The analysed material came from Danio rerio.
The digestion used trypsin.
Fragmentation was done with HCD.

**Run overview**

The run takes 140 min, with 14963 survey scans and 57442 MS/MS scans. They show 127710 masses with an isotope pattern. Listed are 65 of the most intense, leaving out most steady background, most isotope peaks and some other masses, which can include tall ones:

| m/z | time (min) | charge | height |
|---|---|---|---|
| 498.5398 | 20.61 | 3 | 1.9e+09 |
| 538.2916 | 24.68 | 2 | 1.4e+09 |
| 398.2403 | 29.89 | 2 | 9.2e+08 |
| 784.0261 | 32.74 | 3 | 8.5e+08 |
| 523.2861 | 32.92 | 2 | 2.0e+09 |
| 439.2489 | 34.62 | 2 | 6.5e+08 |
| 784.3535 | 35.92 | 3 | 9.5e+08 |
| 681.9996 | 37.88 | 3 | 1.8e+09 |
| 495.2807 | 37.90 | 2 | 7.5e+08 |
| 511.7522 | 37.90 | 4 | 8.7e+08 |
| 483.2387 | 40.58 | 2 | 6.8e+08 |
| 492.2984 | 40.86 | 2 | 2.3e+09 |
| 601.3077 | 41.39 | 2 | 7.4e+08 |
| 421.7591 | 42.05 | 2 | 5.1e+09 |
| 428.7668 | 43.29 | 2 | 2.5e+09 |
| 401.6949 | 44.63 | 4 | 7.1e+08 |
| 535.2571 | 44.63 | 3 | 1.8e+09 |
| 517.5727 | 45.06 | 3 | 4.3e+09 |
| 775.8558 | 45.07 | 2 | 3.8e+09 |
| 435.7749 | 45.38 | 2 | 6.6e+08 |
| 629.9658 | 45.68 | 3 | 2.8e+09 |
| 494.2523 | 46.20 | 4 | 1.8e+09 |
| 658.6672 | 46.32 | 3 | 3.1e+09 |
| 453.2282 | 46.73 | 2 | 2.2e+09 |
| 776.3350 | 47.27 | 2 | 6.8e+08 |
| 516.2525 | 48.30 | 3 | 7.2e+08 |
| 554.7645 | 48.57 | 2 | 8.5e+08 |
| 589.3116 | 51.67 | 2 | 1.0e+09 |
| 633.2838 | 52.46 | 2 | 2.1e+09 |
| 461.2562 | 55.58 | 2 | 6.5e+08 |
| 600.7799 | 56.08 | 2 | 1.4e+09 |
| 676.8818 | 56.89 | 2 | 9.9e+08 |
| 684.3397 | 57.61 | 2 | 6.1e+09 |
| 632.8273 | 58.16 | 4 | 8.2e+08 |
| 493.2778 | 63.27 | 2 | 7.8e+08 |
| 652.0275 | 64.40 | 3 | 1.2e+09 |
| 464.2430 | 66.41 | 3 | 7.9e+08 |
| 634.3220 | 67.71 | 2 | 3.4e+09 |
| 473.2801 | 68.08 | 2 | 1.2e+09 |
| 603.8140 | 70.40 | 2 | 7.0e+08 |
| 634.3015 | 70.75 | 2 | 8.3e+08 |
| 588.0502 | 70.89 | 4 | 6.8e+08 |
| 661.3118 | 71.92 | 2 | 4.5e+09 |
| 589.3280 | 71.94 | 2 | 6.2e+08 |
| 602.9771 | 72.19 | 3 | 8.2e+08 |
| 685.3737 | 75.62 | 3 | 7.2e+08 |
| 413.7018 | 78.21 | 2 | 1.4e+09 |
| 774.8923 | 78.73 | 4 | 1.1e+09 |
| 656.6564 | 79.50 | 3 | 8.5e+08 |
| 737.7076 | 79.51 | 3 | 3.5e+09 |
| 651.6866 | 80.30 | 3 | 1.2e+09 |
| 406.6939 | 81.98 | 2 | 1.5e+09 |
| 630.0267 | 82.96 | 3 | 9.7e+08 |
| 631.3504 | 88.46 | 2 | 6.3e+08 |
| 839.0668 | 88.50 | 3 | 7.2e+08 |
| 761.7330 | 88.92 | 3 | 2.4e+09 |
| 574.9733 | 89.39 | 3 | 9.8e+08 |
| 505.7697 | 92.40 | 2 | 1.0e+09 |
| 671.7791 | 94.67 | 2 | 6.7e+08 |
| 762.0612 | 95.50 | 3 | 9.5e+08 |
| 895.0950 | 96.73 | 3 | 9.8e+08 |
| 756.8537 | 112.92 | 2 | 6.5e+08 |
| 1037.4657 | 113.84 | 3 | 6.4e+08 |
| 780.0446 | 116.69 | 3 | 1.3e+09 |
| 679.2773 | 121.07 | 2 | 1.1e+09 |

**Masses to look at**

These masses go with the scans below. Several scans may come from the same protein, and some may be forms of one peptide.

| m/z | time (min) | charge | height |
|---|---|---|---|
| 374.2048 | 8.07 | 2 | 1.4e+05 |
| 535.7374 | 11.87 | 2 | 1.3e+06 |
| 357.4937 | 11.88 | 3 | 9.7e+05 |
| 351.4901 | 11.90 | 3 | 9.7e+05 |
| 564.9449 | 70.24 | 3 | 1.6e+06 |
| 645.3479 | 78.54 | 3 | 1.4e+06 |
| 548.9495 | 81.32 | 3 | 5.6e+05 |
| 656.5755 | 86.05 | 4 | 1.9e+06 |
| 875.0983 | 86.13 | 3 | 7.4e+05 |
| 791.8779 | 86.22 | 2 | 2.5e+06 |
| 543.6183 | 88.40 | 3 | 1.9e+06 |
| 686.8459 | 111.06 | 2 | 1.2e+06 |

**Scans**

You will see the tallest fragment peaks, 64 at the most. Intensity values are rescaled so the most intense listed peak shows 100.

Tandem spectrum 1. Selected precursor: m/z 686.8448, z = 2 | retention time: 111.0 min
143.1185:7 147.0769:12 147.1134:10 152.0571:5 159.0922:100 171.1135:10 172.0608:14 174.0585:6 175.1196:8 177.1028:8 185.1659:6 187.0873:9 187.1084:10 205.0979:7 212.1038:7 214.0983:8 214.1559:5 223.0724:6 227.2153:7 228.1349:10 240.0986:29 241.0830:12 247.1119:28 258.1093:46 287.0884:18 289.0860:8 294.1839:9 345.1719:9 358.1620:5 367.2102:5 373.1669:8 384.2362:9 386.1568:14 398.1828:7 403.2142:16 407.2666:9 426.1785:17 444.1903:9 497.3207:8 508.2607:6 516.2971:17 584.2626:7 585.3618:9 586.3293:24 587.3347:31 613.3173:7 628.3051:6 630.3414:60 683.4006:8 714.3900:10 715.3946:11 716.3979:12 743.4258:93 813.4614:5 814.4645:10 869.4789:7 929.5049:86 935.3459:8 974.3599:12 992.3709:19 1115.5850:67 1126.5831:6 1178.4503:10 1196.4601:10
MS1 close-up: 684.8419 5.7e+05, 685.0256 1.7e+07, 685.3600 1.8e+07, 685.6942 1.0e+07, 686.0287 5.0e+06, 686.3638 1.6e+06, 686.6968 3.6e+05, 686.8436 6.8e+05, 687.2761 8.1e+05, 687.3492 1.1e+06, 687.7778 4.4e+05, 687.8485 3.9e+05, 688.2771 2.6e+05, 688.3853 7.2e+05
Rank 1: EQWWLNLRPM, high, 99%
Ions assigned: {"159.0922": "W immonium", "743.4258": "y6", "929.5049": "y7", "1115.5850": "y8", "630.3414": "y5", "258.1093": "b2", "240.0986": "b2-H2O", "247.1119": "y2", "516.2971": "y4", "426.1785": "b3-H2O", "403.2142": "y3", "241.0830": "b2-NH3", "228.1349": "internal LN", "345.1719": "internal WW-CO", "444.1903": "b3", "384.2362": "internal NLR", "373.1669": "internal WW", "497.3207": "internal LNLR", "613.3173": "y5-NH3", "1126.5831": "b8"}

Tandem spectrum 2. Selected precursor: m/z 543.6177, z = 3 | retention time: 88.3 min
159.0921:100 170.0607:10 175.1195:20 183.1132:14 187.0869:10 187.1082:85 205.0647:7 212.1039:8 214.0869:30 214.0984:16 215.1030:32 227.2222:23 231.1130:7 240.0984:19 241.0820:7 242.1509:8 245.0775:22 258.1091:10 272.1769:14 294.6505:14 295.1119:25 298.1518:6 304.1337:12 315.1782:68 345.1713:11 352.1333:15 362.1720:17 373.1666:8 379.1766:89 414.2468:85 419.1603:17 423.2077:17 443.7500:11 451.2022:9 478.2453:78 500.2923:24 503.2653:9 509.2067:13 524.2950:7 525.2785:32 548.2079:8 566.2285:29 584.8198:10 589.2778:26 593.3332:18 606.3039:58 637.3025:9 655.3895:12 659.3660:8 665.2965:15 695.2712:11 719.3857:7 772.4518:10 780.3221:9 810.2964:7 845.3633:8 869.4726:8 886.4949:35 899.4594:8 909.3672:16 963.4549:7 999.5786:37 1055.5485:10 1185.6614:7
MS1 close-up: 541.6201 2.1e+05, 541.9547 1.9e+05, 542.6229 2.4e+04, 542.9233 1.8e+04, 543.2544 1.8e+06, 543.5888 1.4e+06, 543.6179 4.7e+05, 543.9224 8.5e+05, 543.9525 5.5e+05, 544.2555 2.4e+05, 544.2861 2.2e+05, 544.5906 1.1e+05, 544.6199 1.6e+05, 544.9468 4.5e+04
Compared with scan 1, this peptide measures about 256.16 Da heavier. Recurring here: that scan's b2. Moved by the same mass: scan 1's y2 to 503.2653 (y4 here), y3 to 659.3660 (y5 here), y4 to 772.4518 (y6 here), y5 to 886.4949 (y7 here), y6 to 999.5786 (y8 here).
Rank 1: EQWWLNLRPMQK, high, 99%
Ions assigned: {"159.0921": "W immonium", "999.5786": "y8", "886.4949": "y7", "500.2923": "y8++", "240.0984": "b2-H2O", "593.3332": "y9++", "443.7500": "y7++", "772.4518": "y6", "258.1091": "b2", "584.8198": "y9-NH3++", "503.2653": "y4", "869.4726": "y7-NH3", "659.3660": "y5", "1185.6614": "y9", "241.0820": "b2-NH3"}

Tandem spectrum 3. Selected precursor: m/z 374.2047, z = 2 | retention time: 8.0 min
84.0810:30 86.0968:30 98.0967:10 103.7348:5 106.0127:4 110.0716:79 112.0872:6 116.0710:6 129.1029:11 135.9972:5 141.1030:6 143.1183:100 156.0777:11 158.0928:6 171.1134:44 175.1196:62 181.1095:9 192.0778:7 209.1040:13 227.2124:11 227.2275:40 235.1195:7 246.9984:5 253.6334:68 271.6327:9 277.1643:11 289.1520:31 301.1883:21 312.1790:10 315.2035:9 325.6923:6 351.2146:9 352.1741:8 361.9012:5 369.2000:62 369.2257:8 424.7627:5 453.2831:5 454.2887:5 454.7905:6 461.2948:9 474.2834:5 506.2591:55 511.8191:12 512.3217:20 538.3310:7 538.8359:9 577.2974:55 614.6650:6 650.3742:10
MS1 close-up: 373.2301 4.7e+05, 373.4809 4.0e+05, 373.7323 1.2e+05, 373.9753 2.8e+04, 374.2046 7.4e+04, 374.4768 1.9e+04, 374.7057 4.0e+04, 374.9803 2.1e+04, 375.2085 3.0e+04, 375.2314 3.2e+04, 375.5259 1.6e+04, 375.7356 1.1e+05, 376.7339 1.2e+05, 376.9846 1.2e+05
Rank 1: GLAHGHR, high, 98%
Ions assigned: {"143.1183": "a2", "110.0716": "H immonium", "253.6334": "y4++", "175.1196": "y1", "369.2000": "y3", "506.2591": "y4", "577.2974": "y5", "171.1134": "b2", "289.1520": "y5++", "86.0968": "L/I immonium", "209.1040": "internal AH", "312.1790": "y2", "181.1095": "internal AH-CO", "352.1741": "y3-NH3", "158.0928": "y1-NH3", "112.0872": "R-NH3 immonium"}

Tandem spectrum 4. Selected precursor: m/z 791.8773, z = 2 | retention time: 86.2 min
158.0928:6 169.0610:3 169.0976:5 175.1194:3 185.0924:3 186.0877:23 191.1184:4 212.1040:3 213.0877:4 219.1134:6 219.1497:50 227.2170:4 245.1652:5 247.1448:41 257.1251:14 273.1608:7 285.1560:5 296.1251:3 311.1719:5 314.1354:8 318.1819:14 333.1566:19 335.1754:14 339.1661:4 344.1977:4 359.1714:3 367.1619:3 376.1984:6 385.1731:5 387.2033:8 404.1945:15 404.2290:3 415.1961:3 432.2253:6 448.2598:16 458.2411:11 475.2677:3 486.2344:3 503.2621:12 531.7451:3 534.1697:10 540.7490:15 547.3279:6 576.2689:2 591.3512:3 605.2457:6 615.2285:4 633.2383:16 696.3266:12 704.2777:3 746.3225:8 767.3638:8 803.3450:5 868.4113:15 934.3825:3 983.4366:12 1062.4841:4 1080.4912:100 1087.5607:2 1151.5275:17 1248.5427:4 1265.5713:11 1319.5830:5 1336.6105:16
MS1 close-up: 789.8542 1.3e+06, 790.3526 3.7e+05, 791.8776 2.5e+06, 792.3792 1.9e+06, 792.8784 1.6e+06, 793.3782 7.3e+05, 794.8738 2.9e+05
Rank 1: VFANAPDTAC[+45.9877]VIGMK, fairly high, 90%
Ions assigned: {"1080.4912": "y10", "219.1497": "a2", "247.1448": "b2", "186.0877": "internal AN", "333.1566": "internal FAN", "1151.5275": "y11", "448.2598": "y4", "633.2383": "internal PDTAC[+45.9877]V", "1336.6105": "y13", "404.1945": "internal FANA", "868.4113": "y8", "540.7490": "y10++", "335.1754": "y3", "257.1251": "internal ANA", "318.1819": "b3", "503.2621": "b5", "696.3266": "y6", "983.4366": "y9", "1265.5713": "y12", "534.1697": "internal PDTAC[+45.9877]", "767.3638": "y7", "314.1354": "internal PDT", "547.3279": "y5", "219.1134": "internal FA", "432.2253": "b4", "158.0928": "internal AN-CO", "1319.5830": "y13-NH3", "169.0976": "internal AP", "385.1731": "internal APDT", "213.0877": "internal PD", "191.1184": "internal FA-CO", "1062.4841": "y10-H2O", "1248.5427": "y12-NH3", "415.1961": "b4-NH3", "531.7451": "y10-H2O++", "475.2677": "a5", "185.0924": "internal PD-CO", "486.2344": "b5-NH3", "404.2290": "a4", "296.1251": "internal PDT-H2O", "576.2689": "y11++"}

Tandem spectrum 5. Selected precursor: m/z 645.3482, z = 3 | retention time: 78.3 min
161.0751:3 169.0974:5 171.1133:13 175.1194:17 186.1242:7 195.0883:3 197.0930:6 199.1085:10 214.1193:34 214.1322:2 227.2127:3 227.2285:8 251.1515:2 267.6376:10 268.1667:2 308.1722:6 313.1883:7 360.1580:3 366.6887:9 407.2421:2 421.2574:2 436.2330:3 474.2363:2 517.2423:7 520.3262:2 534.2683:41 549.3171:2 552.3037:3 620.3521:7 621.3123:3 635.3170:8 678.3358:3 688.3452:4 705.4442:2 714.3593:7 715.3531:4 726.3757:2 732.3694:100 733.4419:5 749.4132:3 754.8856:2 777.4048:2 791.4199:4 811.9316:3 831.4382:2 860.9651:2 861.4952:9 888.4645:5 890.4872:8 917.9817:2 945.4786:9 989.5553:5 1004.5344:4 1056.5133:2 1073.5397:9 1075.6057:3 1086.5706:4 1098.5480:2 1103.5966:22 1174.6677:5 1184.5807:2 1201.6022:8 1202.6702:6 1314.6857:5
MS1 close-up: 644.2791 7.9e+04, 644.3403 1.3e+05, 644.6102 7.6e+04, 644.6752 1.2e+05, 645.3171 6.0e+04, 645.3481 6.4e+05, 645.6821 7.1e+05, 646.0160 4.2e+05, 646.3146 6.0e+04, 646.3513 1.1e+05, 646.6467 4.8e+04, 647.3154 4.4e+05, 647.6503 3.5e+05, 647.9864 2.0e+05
Rank 1: VNVLGHLQQGGVPTPFDR, high, 99%
Ions assigned: {"732.3694": "y6", "534.2683": "y4", "214.1193": "b2", "1103.5966": "b11", "175.1194": "y1", "171.1133": "internal LG", "267.6376": "y4++", "199.1085": "internal PT", "366.6887": "y6++", "945.4786": "y9", "861.4952": "b8", "1073.5397": "y10", "1201.6022": "y11", "635.3170": "y5", "186.1242": "a2", "620.3521": "b6", "714.3593": "y6-H2O", "313.1883": "b3", "517.2423": "y4-NH3", "1202.6702": "b12", "308.1722": "internal LGH", "197.0930": "b2-NH3", "989.5553": "b9", "888.4645": "y8", "1314.6857": "y12", "733.4419": "b7", "1174.6677": "a12", "1086.5706": "b11-NH3", "1075.6057": "a11", "195.0883": "internal GH", "436.2330": "internal GHLQ", "749.4132": "b15++", "360.1580": "internal PFD", "552.3037": "b11++", "1184.5807": "y11-NH3", "726.3757": "y13++", "421.2574": "internal LGHL", "917.9817": "y17++", "860.9651": "y16++", "251.1515": "internal HL", "407.2421": "internal VLGH", "754.8856": "y14++", "705.4442": "a7", "1056.5133": "y10-NH3", "831.4382": "y7"}

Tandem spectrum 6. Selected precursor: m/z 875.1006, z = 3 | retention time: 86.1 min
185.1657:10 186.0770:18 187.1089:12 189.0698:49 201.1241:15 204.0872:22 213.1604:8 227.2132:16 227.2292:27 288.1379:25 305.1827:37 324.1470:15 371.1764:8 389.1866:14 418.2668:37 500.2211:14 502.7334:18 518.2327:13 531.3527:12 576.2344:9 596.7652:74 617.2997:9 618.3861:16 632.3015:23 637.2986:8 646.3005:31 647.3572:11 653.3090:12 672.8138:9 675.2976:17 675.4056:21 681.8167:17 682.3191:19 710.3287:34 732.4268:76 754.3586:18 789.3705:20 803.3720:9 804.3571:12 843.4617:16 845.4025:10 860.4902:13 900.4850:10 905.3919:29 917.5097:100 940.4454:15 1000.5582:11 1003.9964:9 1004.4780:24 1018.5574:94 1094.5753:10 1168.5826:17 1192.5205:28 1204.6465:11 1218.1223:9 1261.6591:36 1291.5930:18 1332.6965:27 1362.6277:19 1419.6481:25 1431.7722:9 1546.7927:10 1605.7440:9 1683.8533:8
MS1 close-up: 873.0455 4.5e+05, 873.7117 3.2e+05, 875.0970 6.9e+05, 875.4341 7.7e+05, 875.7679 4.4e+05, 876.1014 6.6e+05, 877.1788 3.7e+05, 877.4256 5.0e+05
Rank 1: GMVTEVHWHDVAGWTGQGGSLLGTK, high, 99%
Ions assigned: {"917.5097": "y10", "1018.5574": "y11", "732.4268": "y8", "596.7652": "b10++", "189.0698": "b2", "305.1827": "y3", "418.2668": "y4", "1261.6591": "y13", "710.3287": "b13++", "646.3005": "b11++", "1192.5205": "b10", "1332.6965": "y14", "288.1379": "b3", "1419.6481": "b13", "675.4056": "y7", "1362.6277": "b12", "682.3191": "b12++ iso1", "754.3586": "b7", "1291.5930": "b11", "1168.5826": "y22++", "681.8167": "b12++", "618.3861": "y6", "843.4617": "y9-NH3", "324.1470": "internal HW", "940.4454": "b8", "201.1241": "y4-NH3++", "389.1866": "b4", "500.2211": "b5-H2O", "860.4902": "y9", "518.2327": "b5", "531.3527": "y5", "1204.6465": "y12", "1000.5582": "y11-H2O", "1546.7927": "y16", "900.4850": "y10-NH3", "576.2344": "internal HWHD", "617.2997": "b6", "1431.7722": "y15", "1218.1223": "y23++", "1003.9964": "y19++", "672.8138": "b12-H2O++", "803.3720": "b14++", "1605.7440": "b14", "637.2986": "b11-H2O++", "371.1764": "b4-H2O", "1683.8533": "y17"}

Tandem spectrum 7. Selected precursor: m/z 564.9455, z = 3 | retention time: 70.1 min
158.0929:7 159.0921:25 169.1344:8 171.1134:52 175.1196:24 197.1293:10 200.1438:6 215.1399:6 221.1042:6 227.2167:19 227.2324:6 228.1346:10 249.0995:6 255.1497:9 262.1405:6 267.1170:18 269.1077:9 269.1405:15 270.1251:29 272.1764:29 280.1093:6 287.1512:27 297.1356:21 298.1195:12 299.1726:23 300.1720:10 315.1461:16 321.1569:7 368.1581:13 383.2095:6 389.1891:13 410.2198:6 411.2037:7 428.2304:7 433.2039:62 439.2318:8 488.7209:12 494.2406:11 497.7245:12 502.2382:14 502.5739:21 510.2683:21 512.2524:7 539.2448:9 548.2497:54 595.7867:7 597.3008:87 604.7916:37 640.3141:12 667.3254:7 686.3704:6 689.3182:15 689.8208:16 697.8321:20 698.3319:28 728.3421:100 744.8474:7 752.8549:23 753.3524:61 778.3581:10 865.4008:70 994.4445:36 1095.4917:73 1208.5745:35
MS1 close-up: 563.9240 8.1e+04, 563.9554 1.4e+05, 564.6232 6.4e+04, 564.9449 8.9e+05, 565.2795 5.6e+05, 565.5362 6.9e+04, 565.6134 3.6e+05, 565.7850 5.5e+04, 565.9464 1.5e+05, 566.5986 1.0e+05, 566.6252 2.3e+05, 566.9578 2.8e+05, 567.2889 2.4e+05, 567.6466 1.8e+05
Rank 1: AVQWLTEHMSATYR, high, 99%
Ions assigned: {"728.3421": "y6", "597.3008": "y5", "1095.4917": "y9", "865.4008": "y7", "433.2039": "y7++", "753.3524": "y12-NH3++", "548.2497": "y9++", "171.1134": "b2", "604.7916": "y10++", "994.4445": "y8", "1208.5745": "y10", "272.1764": "internal WL-CO", "698.3319": "y11++ iso1", "287.1512": "internal QW-CO", "159.0921": "W immonium", "175.1196": "y1", "752.8549": "y12-H2O++", "299.1726": "b3", "510.2683": "y4", "697.8321": "y11++", "315.1461": "internal QW", "689.8208": "y11-NH3++ iso1", "689.3182": "y11-NH3++", "368.1581": "internal TEH", "488.7209": "y8-H2O++", "497.7245": "y8++", "228.1346": "internal VQ", "197.1293": "internal LT-H2O", "300.1720": "internal WL", "269.1077": "internal HM", "539.2448": "y9-H2O++", "439.2318": "y3", "595.7867": "y10-H2O++", "321.1569": "y2-NH3", "158.0929": "y1-NH3", "428.2304": "internal QWL", "215.1399": "internal LT"}

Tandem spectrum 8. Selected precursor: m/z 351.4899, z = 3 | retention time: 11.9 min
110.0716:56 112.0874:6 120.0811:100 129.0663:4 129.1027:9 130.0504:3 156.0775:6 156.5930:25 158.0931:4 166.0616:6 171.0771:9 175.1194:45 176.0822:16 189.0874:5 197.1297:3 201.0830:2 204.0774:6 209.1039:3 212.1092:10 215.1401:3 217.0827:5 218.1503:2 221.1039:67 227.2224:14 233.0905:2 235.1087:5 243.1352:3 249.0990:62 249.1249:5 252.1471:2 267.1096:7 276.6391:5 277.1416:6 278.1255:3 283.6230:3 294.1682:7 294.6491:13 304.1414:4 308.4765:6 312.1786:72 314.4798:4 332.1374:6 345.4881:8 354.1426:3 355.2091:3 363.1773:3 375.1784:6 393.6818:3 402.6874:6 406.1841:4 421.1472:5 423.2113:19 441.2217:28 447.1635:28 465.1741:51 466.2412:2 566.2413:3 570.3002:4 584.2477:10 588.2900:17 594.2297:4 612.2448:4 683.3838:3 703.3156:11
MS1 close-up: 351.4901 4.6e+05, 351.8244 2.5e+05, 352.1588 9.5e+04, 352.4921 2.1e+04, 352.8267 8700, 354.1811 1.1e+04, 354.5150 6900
Rank 1: EHT[Dehydrated]DFEHR, fairly high, 85%
Ions assigned: {"120.0811": "F immonium", "312.1786": "y2", "221.1039": "internal HT[Dehydrated]", "249.0990": "b2-H2O", "110.0716": "H immonium", "465.1741": "b4", "175.1194": "y1", "447.1635": "b4-H2O", "441.2217": "y3", "156.5930": "y2++", "423.2113": "y3-H2O", "588.2900": "y4", "294.6491": "y4++", "703.3156": "y5", "584.2477": "a5", "212.1092": "y3-H2O++", "345.4881": "prec-H2O+++", "267.1096": "b2", "294.1682": "y2-H2O", "112.0874": "R-NH3 immonium", "332.1374": "b3-H2O", "308.4765": "y7+++", "235.1087": "y5+++", "612.2448": "b5", "158.0931": "y1-NH3", "594.2297": "b5-H2O", "393.6818": "y6++", "233.0905": "b4++"}

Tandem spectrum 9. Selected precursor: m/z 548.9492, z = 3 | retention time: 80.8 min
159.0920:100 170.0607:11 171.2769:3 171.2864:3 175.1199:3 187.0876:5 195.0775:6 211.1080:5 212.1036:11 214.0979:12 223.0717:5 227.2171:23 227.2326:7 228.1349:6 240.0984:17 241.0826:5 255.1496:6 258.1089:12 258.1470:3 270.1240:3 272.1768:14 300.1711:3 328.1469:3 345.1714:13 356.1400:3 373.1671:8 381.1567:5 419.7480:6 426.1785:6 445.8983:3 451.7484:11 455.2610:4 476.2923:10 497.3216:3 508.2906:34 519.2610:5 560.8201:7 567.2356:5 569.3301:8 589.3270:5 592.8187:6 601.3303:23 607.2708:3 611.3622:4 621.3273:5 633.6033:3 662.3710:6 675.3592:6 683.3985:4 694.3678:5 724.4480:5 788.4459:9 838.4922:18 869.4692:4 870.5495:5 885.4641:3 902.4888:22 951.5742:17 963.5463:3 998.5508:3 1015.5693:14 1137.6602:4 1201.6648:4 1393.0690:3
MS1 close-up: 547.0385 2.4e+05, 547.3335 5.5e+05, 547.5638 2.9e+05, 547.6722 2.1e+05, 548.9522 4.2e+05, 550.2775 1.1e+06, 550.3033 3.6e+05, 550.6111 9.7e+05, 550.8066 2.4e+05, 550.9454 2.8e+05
Relative to scan 2, this peptide measures about 15.99 Da heavier. Recurring here: scan 2's b2. Moved by the same mass, divided by the ion's charge: that scan's y4 to 519.2610, y5 to 675.3592, y6 to 788.4459, y7 to 902.4888, y7++ to 451.7484.
Rank 1: EQWWLNLRPM[Oxidation]QK, high, 99%
Ions assigned: {"159.0920": "W immonium", "508.2906": "y8++", "601.3303": "y9++", "902.4888": "y7", "838.4922": "y7-CH4SO", "240.0984": "b2-H2O", "951.5742": "y8-CH4SO", "272.1768": "internal WL-CO", "1015.5693": "y8", "345.1714": "internal WW-CO", "258.1089": "b2", "451.7484": "y7++", "476.2923": "y8-CH4SO++", "788.4459": "y6", "373.1671": "internal WW", "569.3301": "y9-CH4SO++", "675.3592": "y5", "662.3710": "y10-CH4SO++", "419.7480": "y7-CH4SO++", "228.1349": "internal LN", "592.8187": "y9-NH3++", "426.1785": "b3-H2O", "519.2610": "y4", "241.0826": "b2-NH3", "694.3678": "y10++", "724.4480": "y6-CH4SO", "455.2610": "y4-CH4SO", "611.3622": "y5-CH4SO", "1137.6602": "y9-CH4SO", "258.1470": "y2-NH3", "885.4641": "y7-NH3", "497.3216": "internal LNLR", "998.5508": "y8-NH3", "300.1711": "internal WL"}

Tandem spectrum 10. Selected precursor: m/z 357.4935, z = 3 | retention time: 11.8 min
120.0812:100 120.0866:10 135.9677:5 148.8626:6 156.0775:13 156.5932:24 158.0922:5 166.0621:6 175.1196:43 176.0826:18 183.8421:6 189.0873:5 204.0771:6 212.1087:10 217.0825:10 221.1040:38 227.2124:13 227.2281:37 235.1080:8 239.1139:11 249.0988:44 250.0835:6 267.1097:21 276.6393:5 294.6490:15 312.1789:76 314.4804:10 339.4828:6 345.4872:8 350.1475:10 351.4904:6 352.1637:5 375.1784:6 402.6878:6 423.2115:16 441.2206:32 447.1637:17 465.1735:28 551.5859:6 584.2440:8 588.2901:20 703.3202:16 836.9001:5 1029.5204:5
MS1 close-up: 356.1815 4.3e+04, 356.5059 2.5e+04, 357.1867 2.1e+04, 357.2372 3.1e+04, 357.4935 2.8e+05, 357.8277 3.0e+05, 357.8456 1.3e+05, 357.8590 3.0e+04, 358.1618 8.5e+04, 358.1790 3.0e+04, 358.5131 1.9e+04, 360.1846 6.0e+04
Against scan 8, the neutral mass is about 18.01 Da heavier. Shared peaks include scan 8's b2, y1, y2, y2++, y3, y4, y4++ and y5. Shifted by that mass, divided by the ion's charge: scan 8's y6++ to 402.6878, y7+++ to 314.4804.
Rank 1: EHTDFEHR, high, 99%
Ions assigned: {"120.0812": "F immonium", "312.1789": "y2", "249.0988": "b2-H2O", "175.1196": "y1", "441.2206": "y3", "465.1735": "b4-H2O", "156.5932": "y2++", "267.1097": "b2", "588.2901": "y4", "703.3202": "y5", "423.2115": "y3-H2O", "294.6490": "y4++", "239.1139": "a2", "217.0825": "internal TD", "212.1087": "y3-H2O++", "350.1475": "b3-H2O", "314.4804": "y7+++", "351.4904": "prec-H2O+++", "402.6878": "y6++", "158.0922": "y1-NH3", "189.0873": "internal TD-CO", "352.1637": "y5++"}

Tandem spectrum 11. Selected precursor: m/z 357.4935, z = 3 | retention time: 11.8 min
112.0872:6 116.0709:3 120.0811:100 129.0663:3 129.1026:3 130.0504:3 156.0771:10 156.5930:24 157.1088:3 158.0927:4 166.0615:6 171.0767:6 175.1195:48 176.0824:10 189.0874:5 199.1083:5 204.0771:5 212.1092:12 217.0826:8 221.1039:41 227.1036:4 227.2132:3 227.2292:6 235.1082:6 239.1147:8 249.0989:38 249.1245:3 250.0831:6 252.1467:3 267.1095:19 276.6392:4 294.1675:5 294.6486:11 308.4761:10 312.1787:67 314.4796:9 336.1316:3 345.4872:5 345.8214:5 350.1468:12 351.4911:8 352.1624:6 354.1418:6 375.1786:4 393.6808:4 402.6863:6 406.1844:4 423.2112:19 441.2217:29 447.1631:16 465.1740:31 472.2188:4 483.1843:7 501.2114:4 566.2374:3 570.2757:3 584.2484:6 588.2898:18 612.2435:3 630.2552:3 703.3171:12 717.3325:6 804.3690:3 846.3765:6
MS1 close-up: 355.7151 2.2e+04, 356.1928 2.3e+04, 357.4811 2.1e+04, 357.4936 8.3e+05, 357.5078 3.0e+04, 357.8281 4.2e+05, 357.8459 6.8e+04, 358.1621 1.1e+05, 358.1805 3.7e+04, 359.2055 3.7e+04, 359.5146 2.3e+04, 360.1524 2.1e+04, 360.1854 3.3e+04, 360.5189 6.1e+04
Same precursor as scan 10 and at about the same time. Shared peaks include that scan's y2++, y3, y4, y4++, y5, y5++, y6++ and y7+++.
Rank 1: EHTDFEHR, high, 99%
Ions assigned: {"120.0811": "F immonium", "312.1787": "y2", "175.1195": "y1", "249.0989": "b2-H2O", "465.1740": "b4-H2O", "441.2217": "y3", "156.5930": "y2++", "267.1095": "b2", "423.2112": "y3-H2O", "588.2898": "y4", "212.1092": "y3-H2O++", "703.3171": "y5", "350.1468": "b3-H2O", "294.6486": "y4++", "314.4796": "y7+++", "217.0826": "internal TD", "351.4911": "prec-H2O+++", "239.1147": "a2", "483.1843": "b4", "352.1624": "y5++", "112.0872": "R-NH3 immonium", "354.1418": "internal HTD", "402.6863": "y6++", "189.0874": "internal TD-CO", "294.1675": "y2-H2O", "501.2114": "internal HTDF", "158.0927": "y1-NH3", "393.6808": "y6-H2O++", "570.2757": "y4-H2O", "336.1316": "internal HTD-H2O", "804.3690": "y6", "630.2552": "b5", "612.2435": "b5-H2O", "157.1088": "y1-H2O"}

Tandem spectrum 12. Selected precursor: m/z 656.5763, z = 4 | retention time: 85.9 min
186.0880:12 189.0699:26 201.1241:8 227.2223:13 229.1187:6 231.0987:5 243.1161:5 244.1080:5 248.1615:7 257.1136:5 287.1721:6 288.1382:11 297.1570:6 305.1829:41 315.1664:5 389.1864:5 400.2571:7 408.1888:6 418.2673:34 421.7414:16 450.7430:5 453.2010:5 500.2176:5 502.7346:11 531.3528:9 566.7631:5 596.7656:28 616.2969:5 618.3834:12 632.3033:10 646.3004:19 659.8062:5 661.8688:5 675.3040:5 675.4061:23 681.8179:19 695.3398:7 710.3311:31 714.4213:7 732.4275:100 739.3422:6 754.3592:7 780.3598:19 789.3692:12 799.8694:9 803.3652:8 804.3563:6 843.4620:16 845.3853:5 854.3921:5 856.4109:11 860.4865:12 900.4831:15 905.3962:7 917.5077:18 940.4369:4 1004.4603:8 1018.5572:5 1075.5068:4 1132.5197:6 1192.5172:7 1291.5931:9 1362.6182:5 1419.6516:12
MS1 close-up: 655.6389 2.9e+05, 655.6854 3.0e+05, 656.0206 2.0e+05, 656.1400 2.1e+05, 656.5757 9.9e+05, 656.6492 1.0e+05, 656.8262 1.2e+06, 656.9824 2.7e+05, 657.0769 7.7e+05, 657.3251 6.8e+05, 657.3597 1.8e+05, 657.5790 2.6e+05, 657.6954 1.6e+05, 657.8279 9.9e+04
Same neutral mass as scan 6, in a different charge state and at about the same time. Recurring here: scan 6's y4, y5, y6, y7, y8, y9, y10 and y11.
Rank 1: GMVTEVHWHDVAGWTGQGGSLLGTK, high, 99%
Ions assigned: {"732.4275": "y8", "305.1829": "y3", "418.2673": "y4", "710.3311": "b13++", "596.7656": "b10++", "189.0699": "b2", "675.4061": "y7", "681.8179": "b12++", "646.3004": "b11++", "917.5077": "y10", "843.4620": "y9-NH3", "421.7414": "y9-H2O++", "900.4831": "y10-NH3", "618.3834": "y6", "860.4865": "y9", "186.0880": "internal GQ", "1419.6516": "b13", "288.1382": "b3", "1291.5931": "b11", "531.3528": "y5", "201.1241": "y4-NH3++", "803.3652": "b14++", "714.4213": "y8-H2O", "248.1615": "y2", "754.3592": "b7", "1192.5172": "b10", "400.2571": "y4-H2O", "229.1187": "internal EV", "287.1721": "y3-H2O", "450.7430": "y10-NH3++", "500.2176": "b5-H2O", "389.1864": "b4", "1018.5572": "y11", "315.1664": "internal GGSL", "244.1080": "internal GW", "1362.6182": "b12", "231.0987": "internal TE", "940.4369": "b8"}

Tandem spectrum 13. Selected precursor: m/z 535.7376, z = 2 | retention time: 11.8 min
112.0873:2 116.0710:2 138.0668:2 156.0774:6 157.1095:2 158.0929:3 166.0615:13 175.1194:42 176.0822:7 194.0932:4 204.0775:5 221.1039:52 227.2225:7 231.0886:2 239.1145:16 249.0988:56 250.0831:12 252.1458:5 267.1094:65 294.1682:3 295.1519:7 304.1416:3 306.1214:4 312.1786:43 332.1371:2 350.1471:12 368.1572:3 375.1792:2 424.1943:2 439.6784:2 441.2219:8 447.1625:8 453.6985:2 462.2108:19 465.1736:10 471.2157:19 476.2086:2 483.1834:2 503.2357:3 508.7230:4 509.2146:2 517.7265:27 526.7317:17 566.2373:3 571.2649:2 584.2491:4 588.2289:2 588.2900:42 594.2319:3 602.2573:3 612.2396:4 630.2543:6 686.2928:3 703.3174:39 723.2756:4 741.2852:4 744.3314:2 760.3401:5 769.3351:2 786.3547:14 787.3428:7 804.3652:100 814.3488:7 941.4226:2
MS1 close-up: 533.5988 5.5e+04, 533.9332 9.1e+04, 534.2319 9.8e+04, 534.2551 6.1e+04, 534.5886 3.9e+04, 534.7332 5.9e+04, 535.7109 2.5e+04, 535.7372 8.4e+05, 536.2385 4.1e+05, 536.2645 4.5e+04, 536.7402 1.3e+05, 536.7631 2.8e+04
Same neutral mass as scan 10, at another charge and at about the same time. The peaks in common include that scan's b2, y1, y2, y3, y4 and y5.
Rank 1: EHTDFEHR, high, 99%
Ions assigned: {"804.3652": "y6", "267.1094": "b2", "249.0988": "b2-H2O", "312.1786": "y2", "175.1194": "y1", "588.2900": "y4", "703.3174": "y5", "471.2157": "y7++", "462.2108": "y7-H2O++", "526.7317": "prec-H2O++", "239.1145": "a2", "786.3547": "y6-H2O", "350.1471": "b3-H2O", "465.1736": "b4-H2O", "441.2219": "y3", "787.3428": "y6-NH3", "295.1519": "y2-NH3", "630.2543": "b5", "741.2852": "b6-H2O", "612.2396": "b5-H2O", "158.0929": "y1-NH3", "294.1682": "y2-H2O", "686.2928": "y5-NH3", "602.2573": "a5", "368.1572": "b3", "112.0873": "R-NH3 immonium", "439.6784": "b7-H2O++", "571.2649": "y4-NH3", "483.1834": "b4", "424.1943": "y3-NH3", "157.1095": "y1-H2O", "941.4226": "y7"}

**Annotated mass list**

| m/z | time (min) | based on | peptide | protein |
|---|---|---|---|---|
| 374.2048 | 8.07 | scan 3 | GLAHGHR | pfklb |
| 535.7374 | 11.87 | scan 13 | EHTDFEHR | pfklb |
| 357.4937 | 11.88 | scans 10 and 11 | EHTDFEHR | pfklb |
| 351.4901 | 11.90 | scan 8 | EHT[Dehydrated]DFEHR | pfklb |
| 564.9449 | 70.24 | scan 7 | AVQWLTEHMSATYR | pfklb |
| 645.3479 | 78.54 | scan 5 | VNVLGHLQQGGVPTPFDR | pfklb |
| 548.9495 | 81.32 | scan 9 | EQWWLNLRPM[Oxidation]QK | pfklb |
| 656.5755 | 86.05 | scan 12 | GMVTEVHWHDVAGWTGQGGSLLGTK | pfklb |
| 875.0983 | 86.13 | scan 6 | GMVTEVHWHDVAGWTGQGGSLLGTK | pfklb |
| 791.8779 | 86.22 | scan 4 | VFANAPDTAC[+45.9877]VIGMK | pfklb |
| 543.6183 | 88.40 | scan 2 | EQWWLNLRPMQK | pfklb |
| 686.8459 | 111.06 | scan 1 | EQWWLNLRPM | pfklb |

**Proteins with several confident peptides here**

- Scans 1, 2, 3, 4, 5, 6, 7, 8, 9, 10, 11, 12 and 13: 8 peptides of ATP-dependent 6-phosphofructokinase (pfklb, A0A0R4ID68). These scans cover residues 424-430, 444-468, 654-671, 681-694, 698-712, 726-733 and 737-748 of its 779 residues.